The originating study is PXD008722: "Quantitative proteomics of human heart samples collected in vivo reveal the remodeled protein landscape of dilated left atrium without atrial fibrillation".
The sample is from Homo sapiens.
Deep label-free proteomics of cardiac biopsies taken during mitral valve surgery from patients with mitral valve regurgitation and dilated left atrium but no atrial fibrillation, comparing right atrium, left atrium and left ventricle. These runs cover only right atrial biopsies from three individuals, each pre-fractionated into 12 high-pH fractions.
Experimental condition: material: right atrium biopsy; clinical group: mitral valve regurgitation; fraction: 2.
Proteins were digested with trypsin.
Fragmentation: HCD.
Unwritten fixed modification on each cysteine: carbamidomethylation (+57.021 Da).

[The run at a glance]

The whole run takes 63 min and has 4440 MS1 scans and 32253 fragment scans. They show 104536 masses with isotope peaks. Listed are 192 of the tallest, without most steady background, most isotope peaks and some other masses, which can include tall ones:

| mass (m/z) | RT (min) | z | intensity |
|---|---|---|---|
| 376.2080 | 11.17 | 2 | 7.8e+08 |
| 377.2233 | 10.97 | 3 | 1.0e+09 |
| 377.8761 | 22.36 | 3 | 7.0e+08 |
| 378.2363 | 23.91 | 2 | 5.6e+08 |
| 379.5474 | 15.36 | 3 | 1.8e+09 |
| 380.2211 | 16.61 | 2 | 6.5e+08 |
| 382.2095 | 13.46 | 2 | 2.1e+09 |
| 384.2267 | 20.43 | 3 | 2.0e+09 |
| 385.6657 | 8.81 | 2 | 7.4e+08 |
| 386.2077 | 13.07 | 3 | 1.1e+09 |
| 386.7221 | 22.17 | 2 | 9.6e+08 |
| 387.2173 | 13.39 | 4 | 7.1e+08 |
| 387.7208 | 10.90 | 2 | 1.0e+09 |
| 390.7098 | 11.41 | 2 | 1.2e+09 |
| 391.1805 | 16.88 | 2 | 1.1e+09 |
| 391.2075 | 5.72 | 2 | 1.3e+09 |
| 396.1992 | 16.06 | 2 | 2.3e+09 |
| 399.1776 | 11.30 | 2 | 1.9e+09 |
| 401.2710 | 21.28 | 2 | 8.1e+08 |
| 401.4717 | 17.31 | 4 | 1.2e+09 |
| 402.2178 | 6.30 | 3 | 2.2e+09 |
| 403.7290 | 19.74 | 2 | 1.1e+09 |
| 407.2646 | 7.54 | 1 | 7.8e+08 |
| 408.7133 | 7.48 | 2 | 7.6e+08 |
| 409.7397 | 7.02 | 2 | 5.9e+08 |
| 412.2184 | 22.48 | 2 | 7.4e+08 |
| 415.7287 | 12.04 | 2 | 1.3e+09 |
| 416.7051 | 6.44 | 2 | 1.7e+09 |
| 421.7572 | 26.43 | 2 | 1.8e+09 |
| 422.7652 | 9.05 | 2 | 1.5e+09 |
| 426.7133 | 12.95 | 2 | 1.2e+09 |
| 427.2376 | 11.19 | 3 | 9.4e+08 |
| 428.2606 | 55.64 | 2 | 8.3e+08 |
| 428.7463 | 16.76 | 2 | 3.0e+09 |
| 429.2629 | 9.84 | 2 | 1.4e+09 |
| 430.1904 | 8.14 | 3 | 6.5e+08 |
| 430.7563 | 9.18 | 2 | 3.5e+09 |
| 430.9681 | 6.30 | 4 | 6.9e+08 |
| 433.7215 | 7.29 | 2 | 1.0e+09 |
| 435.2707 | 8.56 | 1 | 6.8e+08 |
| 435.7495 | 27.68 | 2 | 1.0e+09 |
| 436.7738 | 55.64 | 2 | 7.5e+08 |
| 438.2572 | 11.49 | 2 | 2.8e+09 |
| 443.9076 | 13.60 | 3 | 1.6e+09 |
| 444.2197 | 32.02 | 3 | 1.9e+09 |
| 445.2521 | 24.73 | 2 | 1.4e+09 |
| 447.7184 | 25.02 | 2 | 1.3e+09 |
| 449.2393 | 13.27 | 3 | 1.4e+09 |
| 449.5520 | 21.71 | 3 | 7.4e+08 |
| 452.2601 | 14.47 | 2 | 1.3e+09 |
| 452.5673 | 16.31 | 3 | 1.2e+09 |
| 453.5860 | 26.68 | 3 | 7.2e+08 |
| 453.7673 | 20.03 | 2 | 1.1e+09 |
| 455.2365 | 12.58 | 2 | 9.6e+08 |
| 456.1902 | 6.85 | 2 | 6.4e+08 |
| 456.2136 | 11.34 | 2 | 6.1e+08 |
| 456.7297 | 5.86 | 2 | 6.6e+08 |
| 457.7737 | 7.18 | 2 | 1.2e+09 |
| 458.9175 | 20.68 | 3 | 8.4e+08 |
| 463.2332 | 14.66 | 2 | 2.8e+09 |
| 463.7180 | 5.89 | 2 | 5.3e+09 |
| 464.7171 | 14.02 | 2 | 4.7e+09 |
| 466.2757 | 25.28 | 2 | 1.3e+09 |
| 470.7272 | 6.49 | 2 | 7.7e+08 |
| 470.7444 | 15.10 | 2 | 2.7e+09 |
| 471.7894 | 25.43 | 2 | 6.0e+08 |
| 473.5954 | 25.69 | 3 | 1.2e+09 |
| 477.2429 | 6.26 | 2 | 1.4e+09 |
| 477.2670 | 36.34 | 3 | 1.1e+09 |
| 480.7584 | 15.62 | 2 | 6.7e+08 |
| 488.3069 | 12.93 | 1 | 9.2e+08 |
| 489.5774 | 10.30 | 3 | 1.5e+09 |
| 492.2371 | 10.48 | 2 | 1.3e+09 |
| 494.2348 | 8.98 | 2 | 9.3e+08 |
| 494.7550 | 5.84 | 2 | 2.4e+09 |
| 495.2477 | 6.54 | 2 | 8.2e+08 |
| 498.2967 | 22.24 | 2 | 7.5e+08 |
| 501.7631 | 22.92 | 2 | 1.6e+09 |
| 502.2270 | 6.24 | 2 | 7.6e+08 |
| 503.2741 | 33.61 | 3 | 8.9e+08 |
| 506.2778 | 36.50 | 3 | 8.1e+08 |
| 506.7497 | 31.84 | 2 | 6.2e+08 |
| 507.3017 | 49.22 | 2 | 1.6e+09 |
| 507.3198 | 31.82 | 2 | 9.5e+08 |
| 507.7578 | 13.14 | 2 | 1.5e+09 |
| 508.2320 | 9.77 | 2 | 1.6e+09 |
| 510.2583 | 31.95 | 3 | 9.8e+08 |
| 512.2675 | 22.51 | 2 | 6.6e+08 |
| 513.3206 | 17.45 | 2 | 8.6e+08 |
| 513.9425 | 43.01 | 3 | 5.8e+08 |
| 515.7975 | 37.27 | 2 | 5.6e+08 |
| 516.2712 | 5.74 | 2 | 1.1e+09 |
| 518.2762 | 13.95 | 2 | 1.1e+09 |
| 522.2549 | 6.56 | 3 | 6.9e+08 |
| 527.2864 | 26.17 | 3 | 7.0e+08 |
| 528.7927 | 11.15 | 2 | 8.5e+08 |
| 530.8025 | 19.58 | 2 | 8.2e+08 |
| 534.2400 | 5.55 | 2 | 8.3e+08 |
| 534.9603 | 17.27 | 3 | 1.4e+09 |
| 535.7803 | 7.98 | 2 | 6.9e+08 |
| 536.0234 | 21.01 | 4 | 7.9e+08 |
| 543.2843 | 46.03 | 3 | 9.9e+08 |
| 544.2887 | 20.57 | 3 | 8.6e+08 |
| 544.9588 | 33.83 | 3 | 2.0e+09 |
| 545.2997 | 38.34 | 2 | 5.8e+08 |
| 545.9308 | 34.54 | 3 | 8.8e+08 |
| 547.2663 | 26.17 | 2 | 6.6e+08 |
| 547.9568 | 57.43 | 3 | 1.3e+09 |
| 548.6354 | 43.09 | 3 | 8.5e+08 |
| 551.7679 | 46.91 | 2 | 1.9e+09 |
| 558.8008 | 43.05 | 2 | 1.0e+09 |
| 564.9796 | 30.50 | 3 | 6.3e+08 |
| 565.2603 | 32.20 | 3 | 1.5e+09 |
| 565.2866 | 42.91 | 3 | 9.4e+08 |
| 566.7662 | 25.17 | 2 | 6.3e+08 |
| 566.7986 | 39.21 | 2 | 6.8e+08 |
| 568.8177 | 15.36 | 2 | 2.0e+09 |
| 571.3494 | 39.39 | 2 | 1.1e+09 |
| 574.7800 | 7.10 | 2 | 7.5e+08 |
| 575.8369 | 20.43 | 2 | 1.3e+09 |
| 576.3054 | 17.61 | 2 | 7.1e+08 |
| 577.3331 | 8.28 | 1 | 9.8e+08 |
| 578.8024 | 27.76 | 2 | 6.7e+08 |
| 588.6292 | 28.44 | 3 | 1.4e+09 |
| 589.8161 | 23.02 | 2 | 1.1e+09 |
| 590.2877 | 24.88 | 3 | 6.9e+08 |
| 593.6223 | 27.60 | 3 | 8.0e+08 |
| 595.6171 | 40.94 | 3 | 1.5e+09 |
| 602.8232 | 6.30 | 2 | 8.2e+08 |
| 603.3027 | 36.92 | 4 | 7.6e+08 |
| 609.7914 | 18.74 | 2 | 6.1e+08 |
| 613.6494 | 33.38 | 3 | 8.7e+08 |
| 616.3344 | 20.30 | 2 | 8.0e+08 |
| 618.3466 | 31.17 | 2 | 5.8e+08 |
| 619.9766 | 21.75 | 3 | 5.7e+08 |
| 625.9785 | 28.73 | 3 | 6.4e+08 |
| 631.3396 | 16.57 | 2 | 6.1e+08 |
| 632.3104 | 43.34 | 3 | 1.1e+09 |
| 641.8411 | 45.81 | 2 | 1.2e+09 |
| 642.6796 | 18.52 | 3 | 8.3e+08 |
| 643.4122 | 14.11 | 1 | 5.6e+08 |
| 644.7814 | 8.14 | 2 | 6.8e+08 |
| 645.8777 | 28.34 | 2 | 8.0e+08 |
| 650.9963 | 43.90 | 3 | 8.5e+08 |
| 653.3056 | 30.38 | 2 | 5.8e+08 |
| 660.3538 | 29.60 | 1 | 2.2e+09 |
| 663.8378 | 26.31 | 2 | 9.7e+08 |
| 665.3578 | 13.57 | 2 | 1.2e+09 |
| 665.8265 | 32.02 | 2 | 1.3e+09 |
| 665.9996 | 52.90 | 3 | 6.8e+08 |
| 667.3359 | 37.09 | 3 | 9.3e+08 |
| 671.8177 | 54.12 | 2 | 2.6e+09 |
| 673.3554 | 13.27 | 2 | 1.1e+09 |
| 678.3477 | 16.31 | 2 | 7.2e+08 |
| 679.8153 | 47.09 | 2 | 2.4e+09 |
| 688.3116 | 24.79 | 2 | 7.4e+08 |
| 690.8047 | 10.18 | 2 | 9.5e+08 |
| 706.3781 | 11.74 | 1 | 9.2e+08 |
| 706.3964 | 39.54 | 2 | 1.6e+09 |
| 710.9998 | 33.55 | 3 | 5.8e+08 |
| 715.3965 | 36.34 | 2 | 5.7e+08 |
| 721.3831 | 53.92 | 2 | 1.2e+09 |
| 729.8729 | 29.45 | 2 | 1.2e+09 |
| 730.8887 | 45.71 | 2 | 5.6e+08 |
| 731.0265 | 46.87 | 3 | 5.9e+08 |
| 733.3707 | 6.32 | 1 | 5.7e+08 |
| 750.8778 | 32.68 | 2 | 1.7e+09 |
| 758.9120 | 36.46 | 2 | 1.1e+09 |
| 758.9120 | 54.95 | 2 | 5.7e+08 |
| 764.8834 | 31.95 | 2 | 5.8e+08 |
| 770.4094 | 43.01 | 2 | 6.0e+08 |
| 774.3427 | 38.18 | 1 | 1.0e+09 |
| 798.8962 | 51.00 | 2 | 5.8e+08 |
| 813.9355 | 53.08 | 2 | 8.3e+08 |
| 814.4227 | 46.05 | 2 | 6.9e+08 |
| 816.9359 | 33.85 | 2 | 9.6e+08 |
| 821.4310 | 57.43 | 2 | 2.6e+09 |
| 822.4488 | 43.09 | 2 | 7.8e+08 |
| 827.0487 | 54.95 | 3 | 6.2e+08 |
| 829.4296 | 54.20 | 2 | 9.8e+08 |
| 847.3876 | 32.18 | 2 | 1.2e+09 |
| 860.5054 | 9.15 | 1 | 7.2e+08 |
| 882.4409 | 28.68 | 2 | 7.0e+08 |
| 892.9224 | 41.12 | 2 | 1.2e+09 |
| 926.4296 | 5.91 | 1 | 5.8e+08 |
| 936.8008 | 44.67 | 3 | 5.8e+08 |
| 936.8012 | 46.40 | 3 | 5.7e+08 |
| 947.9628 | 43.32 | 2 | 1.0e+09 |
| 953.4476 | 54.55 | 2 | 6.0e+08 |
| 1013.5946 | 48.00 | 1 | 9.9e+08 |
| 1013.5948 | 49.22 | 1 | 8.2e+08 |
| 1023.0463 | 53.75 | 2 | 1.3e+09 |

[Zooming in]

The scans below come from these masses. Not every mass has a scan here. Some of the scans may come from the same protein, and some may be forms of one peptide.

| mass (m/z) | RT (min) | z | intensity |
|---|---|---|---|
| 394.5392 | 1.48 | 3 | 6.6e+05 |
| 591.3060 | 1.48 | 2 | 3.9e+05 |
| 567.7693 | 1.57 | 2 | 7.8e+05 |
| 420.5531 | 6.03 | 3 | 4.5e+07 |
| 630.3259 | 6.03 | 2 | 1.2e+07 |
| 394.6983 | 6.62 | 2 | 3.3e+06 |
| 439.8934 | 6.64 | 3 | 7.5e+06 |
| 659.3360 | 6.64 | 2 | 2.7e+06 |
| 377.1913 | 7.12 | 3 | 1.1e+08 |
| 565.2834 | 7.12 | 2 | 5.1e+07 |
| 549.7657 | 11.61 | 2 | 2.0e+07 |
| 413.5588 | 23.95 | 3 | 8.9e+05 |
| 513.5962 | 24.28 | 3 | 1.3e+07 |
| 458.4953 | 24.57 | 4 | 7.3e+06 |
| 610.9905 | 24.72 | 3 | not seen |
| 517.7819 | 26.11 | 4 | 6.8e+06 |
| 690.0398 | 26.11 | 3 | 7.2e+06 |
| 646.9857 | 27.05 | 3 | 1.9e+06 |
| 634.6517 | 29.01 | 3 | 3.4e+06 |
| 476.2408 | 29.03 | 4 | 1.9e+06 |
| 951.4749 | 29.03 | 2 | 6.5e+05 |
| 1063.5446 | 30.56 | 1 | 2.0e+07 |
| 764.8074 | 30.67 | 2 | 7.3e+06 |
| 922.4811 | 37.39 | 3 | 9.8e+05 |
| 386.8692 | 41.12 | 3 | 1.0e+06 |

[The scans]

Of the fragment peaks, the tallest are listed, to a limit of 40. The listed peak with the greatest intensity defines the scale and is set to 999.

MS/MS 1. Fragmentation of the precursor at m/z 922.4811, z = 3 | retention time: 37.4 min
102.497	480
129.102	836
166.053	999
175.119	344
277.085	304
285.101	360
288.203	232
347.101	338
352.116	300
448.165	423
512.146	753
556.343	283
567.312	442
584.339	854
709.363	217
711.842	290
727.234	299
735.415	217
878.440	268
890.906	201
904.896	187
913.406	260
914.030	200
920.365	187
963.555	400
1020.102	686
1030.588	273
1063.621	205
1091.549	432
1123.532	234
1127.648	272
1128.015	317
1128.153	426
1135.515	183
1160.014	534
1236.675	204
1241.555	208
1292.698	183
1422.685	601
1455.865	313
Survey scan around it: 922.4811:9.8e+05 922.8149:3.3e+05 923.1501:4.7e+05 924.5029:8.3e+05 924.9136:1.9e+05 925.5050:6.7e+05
Leading candidate: KIENVPTGPNNKPKLPVVISQCGEM(+15.99)
Conf.: 90%
Peak labels: 166.053 = y1+, 584.339 = b5+, 512.146 = y4+, 1020.102 = b19++, 567.312 = b5-NH3+, 1091.549 = y20++, 1128.153 = b21++ iso1, 963.555 = b18++, 347.101 = CGE internal, 277.085 = y2-H2O+, 352.116 = y3+, 727.234 = y6+, 556.343 = a5+, 1127.648 = b21++, 1063.621 = b20++, 914.030 = b17++, 1135.515 = y10+, 1292.698 = b12+

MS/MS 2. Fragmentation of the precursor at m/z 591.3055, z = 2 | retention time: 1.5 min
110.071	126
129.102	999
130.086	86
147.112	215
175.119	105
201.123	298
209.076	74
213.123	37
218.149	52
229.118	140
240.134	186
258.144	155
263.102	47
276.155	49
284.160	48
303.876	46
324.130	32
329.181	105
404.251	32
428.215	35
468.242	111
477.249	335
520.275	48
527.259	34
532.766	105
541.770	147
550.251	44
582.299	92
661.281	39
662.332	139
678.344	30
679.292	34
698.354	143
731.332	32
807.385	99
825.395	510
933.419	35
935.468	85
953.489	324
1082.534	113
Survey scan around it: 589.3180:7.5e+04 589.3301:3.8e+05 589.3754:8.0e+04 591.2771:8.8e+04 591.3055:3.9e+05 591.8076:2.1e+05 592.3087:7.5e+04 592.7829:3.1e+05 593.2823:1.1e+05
Leading candidate: VEKYEEKEK
Conf.: 99%
Peak labels: 129.102 = y1-H2O+, 825.395 = y6+, 477.249 = y7++, 953.489 = y7+, 201.123 = a2+, 147.112 = y1+, 258.144 = y2-H2O+, 541.770 = y8++, 229.118 = b2+, 662.332 = y5+, 1082.534 = y8+, 468.242 = y7-H2O++, 532.766 = y8-H2O++, 807.385 = y6-H2O+, 582.299 = precursor-H2O++, 130.086 = y1-NH3+, 276.155 = y2+, 520.275 = b4+, 550.251 = EKYE internal, 404.251 = y3+

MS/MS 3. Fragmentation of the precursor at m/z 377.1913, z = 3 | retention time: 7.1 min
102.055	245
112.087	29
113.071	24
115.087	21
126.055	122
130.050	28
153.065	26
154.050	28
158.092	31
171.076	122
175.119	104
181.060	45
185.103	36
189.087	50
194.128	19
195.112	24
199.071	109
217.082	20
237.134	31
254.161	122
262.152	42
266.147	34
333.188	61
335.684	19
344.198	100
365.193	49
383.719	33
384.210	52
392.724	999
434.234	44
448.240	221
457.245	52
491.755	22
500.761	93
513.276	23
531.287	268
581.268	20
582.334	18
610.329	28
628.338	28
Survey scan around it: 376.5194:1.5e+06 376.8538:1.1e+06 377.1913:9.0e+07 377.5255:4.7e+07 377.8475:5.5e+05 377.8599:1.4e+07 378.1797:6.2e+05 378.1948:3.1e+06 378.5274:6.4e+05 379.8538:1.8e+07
Leading candidate: ESEPRPTSAR
Conf.: 99%
Peak labels: 392.724 = y7++, 531.287 = y5+, 102.055 = a1+, 448.240 = y8-H2O++, 254.161 = PR internal, 199.071 = b2-H2O+, 175.119 = y1+, 344.198 = y6++, 500.761 = y9++, 333.188 = y3+, 384.210 = y7-NH3++, 457.245 = y8++, 189.087 = a2+, 434.234 = y4+, 262.152 = y7+++, 266.147 = y5++, 383.719 = y7-H2O++, 158.092 = y1-NH3+, 112.087 = R-NH3 immonium, 610.329 = PRPTSA internal, 513.276 = y5-H2O+, 491.755 = y9-H2O++, 581.268 = b5-H2O+, 217.082 = b2+, 335.684 = y6-NH3++

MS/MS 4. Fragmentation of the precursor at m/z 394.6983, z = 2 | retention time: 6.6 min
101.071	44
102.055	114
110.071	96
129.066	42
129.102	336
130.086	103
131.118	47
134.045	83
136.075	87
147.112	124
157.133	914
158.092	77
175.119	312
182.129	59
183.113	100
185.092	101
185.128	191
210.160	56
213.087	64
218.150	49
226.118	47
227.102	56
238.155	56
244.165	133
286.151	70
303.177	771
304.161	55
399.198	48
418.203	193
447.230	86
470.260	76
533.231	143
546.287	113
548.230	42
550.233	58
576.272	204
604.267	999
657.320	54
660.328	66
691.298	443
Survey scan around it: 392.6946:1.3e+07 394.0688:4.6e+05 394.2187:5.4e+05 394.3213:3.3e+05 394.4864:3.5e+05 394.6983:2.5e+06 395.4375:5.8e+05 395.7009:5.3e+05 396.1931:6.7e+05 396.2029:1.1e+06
Leading candidate: AIADDQR
Conf.: 99%
Peak labels: 604.267 = y5+, 157.133 = a2+, 303.177 = y2+, 175.119 = y1+, 418.203 = y3+, 185.128 = b2+, 533.231 = y4+, 158.092 = y1-NH3+, 286.151 = y2-NH3+, 238.155 = b3-H2O+, 101.071 = Q immonium

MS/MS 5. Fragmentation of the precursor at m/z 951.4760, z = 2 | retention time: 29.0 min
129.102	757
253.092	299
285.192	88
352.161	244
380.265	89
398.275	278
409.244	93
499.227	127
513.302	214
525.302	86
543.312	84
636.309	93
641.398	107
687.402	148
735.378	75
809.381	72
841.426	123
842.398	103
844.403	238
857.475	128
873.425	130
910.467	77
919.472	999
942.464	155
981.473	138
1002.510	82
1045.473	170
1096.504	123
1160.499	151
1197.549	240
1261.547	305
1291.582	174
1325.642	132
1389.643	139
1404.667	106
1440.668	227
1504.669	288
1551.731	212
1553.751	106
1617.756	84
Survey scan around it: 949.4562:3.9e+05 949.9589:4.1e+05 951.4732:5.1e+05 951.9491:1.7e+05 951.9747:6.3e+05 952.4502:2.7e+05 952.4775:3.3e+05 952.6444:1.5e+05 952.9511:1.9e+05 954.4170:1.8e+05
Leading candidate: GVKIDKTDYM(+15.99)VGSYGPR
Conf.: 99%
Peak labels: 919.472 = precursor-CH4SO++, 129.102 = a2+, 1261.547 = y11+, 1504.669 = y13+, 398.275 = b4+, 1197.549 = y11-CH4SO+, 1440.668 = y13-CH4SO+, 513.302 = b5+, 1045.473 = y9+, 942.464 = precursor-H2O++, 1160.499 = y10+, 1389.643 = y12+, 981.473 = y9-CH4SO+, 1325.642 = y12-CH4SO+, 873.425 = y15++, 857.475 = b8+, 841.426 = y15-CH4SO++, 1096.504 = y10-CH4SO+, 641.398 = b6+, 1553.751 = y14-CH4SO+, 636.309 = y6+, 380.265 = b4-H2O+, 285.192 = b3+, 1617.756 = y14+, 735.378 = y7+, 809.381 = y14++

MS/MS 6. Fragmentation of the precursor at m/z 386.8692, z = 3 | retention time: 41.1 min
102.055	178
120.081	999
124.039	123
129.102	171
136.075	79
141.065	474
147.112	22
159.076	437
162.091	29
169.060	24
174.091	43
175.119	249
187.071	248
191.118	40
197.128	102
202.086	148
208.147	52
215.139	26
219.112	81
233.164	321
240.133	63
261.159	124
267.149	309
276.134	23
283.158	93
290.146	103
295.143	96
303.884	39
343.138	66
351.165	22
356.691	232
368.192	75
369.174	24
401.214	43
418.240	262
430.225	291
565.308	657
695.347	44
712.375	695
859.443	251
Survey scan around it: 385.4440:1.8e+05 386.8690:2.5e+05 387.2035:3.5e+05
Leading candidate: GEIFFFKDR
Conf.: 99%
Peak labels: 120.081 = F immonium, 712.375 = y5+, 565.308 = y4+, 159.076 = a2+, 233.164 = IF-CO internal, 267.149 = FF-CO internal, 430.225 = y6++, 418.240 = y3+, 859.443 = y6+, 175.119 = y1+, 187.071 = b2+, 356.691 = y5++, 102.055 = E immonium, 261.159 = IF internal, 290.146 = y2+, 295.143 = FF internal, 283.158 = y4++, 695.347 = y5-NH3+, 401.214 = y3-NH3+, 169.060 = b2-H2O+

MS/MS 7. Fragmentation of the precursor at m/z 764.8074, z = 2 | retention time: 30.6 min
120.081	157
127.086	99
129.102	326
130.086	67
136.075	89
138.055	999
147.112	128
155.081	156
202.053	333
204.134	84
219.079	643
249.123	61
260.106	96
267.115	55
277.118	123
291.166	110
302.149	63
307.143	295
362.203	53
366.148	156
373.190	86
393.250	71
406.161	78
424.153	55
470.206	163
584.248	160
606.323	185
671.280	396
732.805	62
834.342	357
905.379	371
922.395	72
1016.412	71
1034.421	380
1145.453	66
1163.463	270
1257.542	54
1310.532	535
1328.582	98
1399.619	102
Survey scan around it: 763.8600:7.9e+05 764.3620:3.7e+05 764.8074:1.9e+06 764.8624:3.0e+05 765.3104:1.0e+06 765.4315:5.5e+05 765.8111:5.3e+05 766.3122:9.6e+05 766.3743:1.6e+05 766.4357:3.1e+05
Leading candidate: AM(+15.99)FEEAYSNYCK
Conf.: 99%
Peak labels: 219.079 = b2+, 1310.532 = y10+, 671.280 = y5+, 1034.421 = y8+, 905.379 = y7+, 834.342 = y6+, 129.102 = y1-H2O+, 307.143 = y2+, 1163.463 = y9+, 470.206 = y3+, 584.248 = y4+, 120.081 = F immonium, 155.081 = b2-CH4SO+, 366.148 = b3+, 147.112 = y1+, 277.118 = FE internal, 136.075 = Y immonium, 406.161 = FEE internal, 1016.412 = y8-H2O+, 130.086 = y1-NH3+, 1145.453 = y9-H2O+, 302.149 = b3-CH4SO+, 732.805 = precursor-CH4SO++, 249.123 = FE-CO internal, 424.153 = M(+15.99)FE internal

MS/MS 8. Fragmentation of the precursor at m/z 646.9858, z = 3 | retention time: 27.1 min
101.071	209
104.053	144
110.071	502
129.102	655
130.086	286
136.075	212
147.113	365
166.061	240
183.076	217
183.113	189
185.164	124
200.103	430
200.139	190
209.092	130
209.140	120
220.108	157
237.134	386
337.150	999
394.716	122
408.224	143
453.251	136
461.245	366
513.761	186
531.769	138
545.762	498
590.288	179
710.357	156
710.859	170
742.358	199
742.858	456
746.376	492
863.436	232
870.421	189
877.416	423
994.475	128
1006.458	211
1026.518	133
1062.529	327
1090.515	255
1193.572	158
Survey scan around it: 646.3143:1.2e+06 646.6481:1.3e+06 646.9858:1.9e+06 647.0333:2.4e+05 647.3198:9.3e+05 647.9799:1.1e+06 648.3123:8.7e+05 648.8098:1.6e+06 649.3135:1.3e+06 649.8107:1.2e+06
Leading candidate: AQLQQHNLEMVGEGTRQ
Conf.: 90%
Peak labels: 110.071 = H immonium, 746.376 = y7+, 200.103 = b2+, 877.416 = y8+, 461.245 = y4+, 1062.529 = b9+, 183.076 = b2-NH3+, 1006.458 = y9+, 101.071 = Q immonium, 870.421 = y15++, 590.288 = y5+, 1193.572 = b10+, 104.053 = M immonium, 531.769 = b9++

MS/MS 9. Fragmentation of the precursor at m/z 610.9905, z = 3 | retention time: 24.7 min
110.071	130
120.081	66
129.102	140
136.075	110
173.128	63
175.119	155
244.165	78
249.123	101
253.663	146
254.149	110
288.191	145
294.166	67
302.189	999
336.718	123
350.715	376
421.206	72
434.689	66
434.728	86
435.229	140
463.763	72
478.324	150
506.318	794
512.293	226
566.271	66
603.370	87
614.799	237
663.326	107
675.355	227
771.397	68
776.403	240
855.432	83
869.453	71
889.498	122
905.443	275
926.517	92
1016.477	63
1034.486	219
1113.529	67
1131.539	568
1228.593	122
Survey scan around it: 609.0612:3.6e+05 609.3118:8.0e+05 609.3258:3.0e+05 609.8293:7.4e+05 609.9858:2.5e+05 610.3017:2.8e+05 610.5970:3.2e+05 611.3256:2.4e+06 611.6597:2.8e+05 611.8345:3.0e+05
Leading candidate: HRLVPPPEETYSLHR
Conf.: 99%
Peak labels: 302.189 = b5++, 506.318 = b4+, 1131.539 = y9+, 350.715 = b6++, 905.443 = y7+, 776.403 = y6+, 614.799 = y10++, 675.355 = y5+, 512.293 = y4+, 1034.486 = y8+, 175.119 = y1+, 478.324 = a4+, 253.663 = b4++, 110.071 = H immonium, 1228.593 = y10+, 136.075 = Y immonium, 663.326 = y11++, 926.517 = b8+, 603.370 = b5+, 463.763 = b8++, 421.206 = PPPE internal, 1113.529 = y9-H2O+, 294.166 = b2+, 566.271 = y9++, 1016.477 = y8-H2O+

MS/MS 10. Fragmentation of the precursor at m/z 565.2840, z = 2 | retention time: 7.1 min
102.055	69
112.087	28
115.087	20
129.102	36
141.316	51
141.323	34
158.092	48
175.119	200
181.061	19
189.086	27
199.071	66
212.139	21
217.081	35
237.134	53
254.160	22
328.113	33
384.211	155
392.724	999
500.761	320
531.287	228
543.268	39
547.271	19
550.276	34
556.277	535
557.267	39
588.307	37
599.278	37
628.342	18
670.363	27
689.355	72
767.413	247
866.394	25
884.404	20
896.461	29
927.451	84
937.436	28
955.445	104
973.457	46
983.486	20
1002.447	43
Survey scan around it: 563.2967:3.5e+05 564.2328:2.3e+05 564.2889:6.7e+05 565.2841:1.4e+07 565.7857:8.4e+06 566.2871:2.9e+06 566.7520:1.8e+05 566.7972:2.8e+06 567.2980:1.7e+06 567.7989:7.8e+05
Same neutral mass as scan 3, at another charge and at about the same time. The peaks in common include that scan's b2+, y1+, y5+, y7++ and y9++.
Leading candidate: ESEPRPTSAR
Conf.: 99%
Peak labels: 392.724 = y7++, 556.277 = precursor-H2O++, 500.761 = y9++, 767.413 = y7-NH3+, 531.287 = y5+, 175.119 = y1+, 384.211 = y7-NH3++, 955.445 = b9+, 927.451 = a9+, 102.055 = a1+, 199.071 = b2-H2O+, 158.092 = y1-NH3+, 599.278 = b5+, 217.081 = b2+, 328.113 = b3-H2O+, 896.461 = y8-NH3+, 112.087 = R-NH3 immonium, 937.436 = b9-H2O+, 189.086 = a2+, 670.363 = y6-NH3+, 866.394 = b8-H2O+, 254.160 = PR internal, 983.486 = y9-NH3+, 884.404 = b8+

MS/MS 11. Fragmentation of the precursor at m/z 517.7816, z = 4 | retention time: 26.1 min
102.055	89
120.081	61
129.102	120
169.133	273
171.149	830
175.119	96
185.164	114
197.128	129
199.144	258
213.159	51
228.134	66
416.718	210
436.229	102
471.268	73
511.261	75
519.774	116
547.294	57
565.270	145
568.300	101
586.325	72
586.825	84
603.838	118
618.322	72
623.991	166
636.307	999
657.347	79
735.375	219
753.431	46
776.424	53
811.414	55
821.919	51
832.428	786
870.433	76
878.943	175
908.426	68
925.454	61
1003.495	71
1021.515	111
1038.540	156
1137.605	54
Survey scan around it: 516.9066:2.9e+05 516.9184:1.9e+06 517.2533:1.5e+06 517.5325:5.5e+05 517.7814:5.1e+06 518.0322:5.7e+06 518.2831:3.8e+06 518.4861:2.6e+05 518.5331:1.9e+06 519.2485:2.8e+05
Leading candidate: VVLNSRPGKNGNPVAENFR
Conf.: 99%
Peak labels: 636.307 = y5+, 171.149 = a2+, 832.428 = y7+, 169.133 = PV-CO internal, 199.144 = b2+, 735.375 = y6+, 416.718 = y7++, 878.943 = y16++, 623.991 = y17+++, 565.270 = y4+, 197.128 = PV internal, 185.164 = VL-CO internal, 436.229 = y3+, 175.119 = y1+, 102.055 = E immonium, 870.433 = y16-NH3++, 471.268 = LNSR internal, 1003.495 = y9+, 228.134 = LN internal, 120.081 = F immonium, 821.919 = y15++, 213.159 = VL internal

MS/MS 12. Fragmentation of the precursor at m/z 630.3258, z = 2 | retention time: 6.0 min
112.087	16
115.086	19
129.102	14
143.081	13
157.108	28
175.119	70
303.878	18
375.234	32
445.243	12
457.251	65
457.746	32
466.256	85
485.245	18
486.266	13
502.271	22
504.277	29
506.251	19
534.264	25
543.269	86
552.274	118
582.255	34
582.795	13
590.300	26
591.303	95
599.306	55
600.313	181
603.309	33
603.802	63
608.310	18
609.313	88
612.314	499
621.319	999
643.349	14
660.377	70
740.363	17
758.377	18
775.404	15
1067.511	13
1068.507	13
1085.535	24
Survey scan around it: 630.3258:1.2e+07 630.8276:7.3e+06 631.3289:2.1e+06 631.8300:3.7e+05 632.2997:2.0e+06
Leading candidate: AAADRDRETVR
Conf.: 99%
Peak labels: 621.319 = precursor-H2O++, 543.269 = b10++, 466.256 = y7++, 660.377 = y5+, 175.119 = y1+, 457.251 = y7-H2O++, 375.234 = y3+, 457.746 = y7-NH3++, 504.277 = y4+, 157.108 = y1-H2O+, 534.264 = b10-H2O++, 1085.535 = b10+, 115.086 = a2+, 485.245 = b5+, 758.377 = y6-NH3+, 112.087 = R-NH3 immonium, 775.404 = y6+, 643.349 = y5-NH3+, 486.266 = y4-H2O+, 1068.507 = b10-NH3+, 143.081 = b2+, 1067.511 = b10-H2O+

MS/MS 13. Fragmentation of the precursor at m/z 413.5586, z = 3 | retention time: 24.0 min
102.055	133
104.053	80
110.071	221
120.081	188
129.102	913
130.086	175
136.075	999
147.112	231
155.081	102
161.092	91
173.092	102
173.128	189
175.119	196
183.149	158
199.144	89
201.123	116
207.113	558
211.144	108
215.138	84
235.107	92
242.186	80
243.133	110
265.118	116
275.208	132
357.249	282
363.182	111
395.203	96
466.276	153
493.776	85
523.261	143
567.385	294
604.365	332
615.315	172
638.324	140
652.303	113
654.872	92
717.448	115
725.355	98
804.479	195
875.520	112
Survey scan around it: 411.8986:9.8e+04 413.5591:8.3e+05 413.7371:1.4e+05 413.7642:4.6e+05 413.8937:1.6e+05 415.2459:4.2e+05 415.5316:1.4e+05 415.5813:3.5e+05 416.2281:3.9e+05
Leading candidate: AYEASLSEIKK
Conf.: 99%
Peak labels: 136.075 = Y immonium, 129.102 = y1-H2O+, 207.113 = a2+, 604.365 = y5+, 147.112 = y1+, 804.479 = y7+, 130.086 = y1-NH3+, 102.055 = E immonium, 275.208 = y2+, 717.448 = y6+, 875.520 = y8+, 235.107 = b2+, 493.776 = y9-H2O++

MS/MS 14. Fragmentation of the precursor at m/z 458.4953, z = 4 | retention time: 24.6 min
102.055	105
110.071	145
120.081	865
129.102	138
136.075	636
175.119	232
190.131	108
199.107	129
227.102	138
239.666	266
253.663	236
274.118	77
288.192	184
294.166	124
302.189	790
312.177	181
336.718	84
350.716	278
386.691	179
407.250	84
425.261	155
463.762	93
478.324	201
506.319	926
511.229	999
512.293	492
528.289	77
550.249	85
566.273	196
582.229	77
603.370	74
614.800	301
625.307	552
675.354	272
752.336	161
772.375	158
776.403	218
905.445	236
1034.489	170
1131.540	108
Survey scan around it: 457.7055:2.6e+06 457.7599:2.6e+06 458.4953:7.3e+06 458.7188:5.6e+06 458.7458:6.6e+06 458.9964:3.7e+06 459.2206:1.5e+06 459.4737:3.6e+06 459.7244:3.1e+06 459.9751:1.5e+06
Same neutral mass as scan 9, in a different charge state and at about the same time. The peaks in common include that scan's y4+, y5+, y6+, y7+, y8+, y9+, y9++ and y10++.
Leading candidate: HRLVPPPEETYSLHR
Conf.: 99%
Peak labels: 506.319 = b4+, 302.189 = b5++, 136.075 = Y immonium, 512.293 = y4+, 614.800 = y10++, 350.716 = b6++, 675.354 = y5+, 905.445 = y7+, 253.663 = b4++, 175.119 = y1+, 776.403 = y6+, 478.324 = a4+, 566.273 = y9++, 312.177 = y2+, 1034.489 = y8+, 425.261 = y3+, 110.071 = H immonium, 227.102 = PE internal, 199.107 = PE-CO internal, 294.166 = b2+, 1131.540 = y9+, 102.055 = E immonium, 463.762 = b8++, 550.249 = PPPEE internal, 407.250 = b3+, 528.289 = b9++, 603.370 = b5+

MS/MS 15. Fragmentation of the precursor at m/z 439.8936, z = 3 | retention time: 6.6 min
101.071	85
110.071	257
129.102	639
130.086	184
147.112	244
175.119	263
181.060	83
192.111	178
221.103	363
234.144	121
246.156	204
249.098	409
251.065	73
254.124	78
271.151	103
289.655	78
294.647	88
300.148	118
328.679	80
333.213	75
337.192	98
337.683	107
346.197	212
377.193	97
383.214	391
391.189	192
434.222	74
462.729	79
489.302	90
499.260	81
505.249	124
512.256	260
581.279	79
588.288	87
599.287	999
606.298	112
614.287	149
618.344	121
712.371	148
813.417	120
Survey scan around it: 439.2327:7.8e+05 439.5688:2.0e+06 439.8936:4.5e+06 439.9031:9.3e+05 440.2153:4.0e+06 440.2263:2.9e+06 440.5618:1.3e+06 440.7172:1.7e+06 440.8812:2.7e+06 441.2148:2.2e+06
Leading candidate: (-17.03)-QHKQTLSEHAR
Conf.: 99%
Peak labels: 599.287 = y5+, 249.098 = b2+, 383.214 = y3+, 221.103 = a2+, 175.119 = y1+, 512.256 = y4+, 110.071 = H immonium, 246.156 = y2+, 192.111 = y3++, 712.371 = y6+, 505.249 = b4+, 813.417 = y7+, 300.148 = y5++, 606.298 = b5+, 377.193 = b3+, 294.647 = b5-H2O++, 588.288 = b5-H2O+, 101.071 = Q immonium, 581.279 = y5-H2O+, 462.729 = y8-NH3++, 434.222 = precursor-NH3+++

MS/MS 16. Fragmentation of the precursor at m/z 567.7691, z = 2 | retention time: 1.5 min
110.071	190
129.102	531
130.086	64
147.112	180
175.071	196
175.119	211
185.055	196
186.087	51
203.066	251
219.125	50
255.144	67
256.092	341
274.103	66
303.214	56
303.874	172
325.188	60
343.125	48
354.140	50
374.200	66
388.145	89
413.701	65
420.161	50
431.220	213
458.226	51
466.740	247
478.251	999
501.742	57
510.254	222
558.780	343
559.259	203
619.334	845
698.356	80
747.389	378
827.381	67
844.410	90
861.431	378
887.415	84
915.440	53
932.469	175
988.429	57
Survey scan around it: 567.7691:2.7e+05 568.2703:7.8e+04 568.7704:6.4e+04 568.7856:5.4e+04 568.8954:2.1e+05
Leading candidate: DSANQGCVRK
Conf.: 99%
Peak labels: 619.334 = y5+, 129.102 = y1-H2O+, 747.389 = y6+, 861.431 = y7+, 256.092 = b3-H2O+, 203.066 = b2+, 466.740 = y8++, 510.254 = y9++, 431.220 = y7++, 559.259 = precursor-NH3++, 175.071 = a2+, 185.055 = b2-H2O+, 147.112 = y1+, 932.469 = y8+, 844.410 = y7-NH3+, 388.145 = b4+, 374.200 = y6++, 274.103 = b3+, 130.086 = y1-NH3+, 988.429 = b9+, 501.742 = y9-NH3++, 303.214 = y2+, 915.440 = y8-NH3+, 458.226 = y8-NH3++, 186.087 = AN internal

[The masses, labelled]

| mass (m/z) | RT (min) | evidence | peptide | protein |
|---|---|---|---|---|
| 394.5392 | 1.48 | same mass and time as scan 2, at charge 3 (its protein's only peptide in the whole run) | VEKYEEKEK | BIN3 (rests on one peptide) |
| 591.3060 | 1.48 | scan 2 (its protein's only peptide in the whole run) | VEKYEEKEK | BIN3 (rests on one peptide) |
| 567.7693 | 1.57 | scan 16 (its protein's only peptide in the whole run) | DSANQGCVRK | VPS13C (rests on one peptide) |
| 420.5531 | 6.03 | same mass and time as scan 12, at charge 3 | AAADRDRETVR | COQ8A |
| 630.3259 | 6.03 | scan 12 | AAADRDRETVR | COQ8A |
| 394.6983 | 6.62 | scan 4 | AIADDQR | UBE4B |
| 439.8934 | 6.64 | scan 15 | (-17.03)-QHKQTLSEHAR | COQ8A |
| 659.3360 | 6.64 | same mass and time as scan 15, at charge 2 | (-17.03)-QHKQTLSEHAR | COQ8A |
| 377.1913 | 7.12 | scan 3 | ESEPRPTSAR | ECHDC3 |
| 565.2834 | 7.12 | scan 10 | ESEPRPTSAR | ECHDC3 |
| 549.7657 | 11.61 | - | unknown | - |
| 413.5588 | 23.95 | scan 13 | AYEASLSEIKK | MTUS1 |
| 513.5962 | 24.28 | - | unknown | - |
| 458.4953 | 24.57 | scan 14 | HRLVPPPEETYSLHR | COQ8A |
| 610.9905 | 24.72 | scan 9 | HRLVPPPEETYSLHR | COQ8A |
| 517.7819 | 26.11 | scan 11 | VVLNSRPGKNGNPVAENFR | PTGR2 |
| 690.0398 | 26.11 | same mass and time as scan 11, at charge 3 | VVLNSRPGKNGNPVAENFR | PTGR2 |
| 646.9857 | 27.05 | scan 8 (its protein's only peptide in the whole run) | AQLQQHNLEMVGEGTRQ | USF2 (rests on one peptide) |
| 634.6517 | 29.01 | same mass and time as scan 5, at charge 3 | GVKIDKTDYM(+15.99)VGSYGPR | ARHGDIA |
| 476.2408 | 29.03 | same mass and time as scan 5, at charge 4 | GVKIDKTDYM(+15.99)VGSYGPR | ARHGDIA |
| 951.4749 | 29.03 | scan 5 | GVKIDKTDYM(+15.99)VGSYGPR | ARHGDIA |
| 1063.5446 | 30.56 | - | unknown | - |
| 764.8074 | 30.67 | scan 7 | AM(+15.99)FEEAYSNYCK | COQ8A |
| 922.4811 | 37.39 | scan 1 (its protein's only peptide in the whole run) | KIENVPTGPNNKPKLPVVISQCGEM(+15.99) | PPIH (rests on one peptide) |
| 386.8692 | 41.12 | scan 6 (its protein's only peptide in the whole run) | GEIFFFKDR | MMP2 (rests on one peptide) |

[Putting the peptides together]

- Scans 7, 9, 12, 14 and 15: 4 peptides of Atypical kinase COQ8A, mitochondrial (COQ8A, Q8NI60). These scans cover residues 192-202, 528-538, 597-611 and 631-642 of its 647 residues.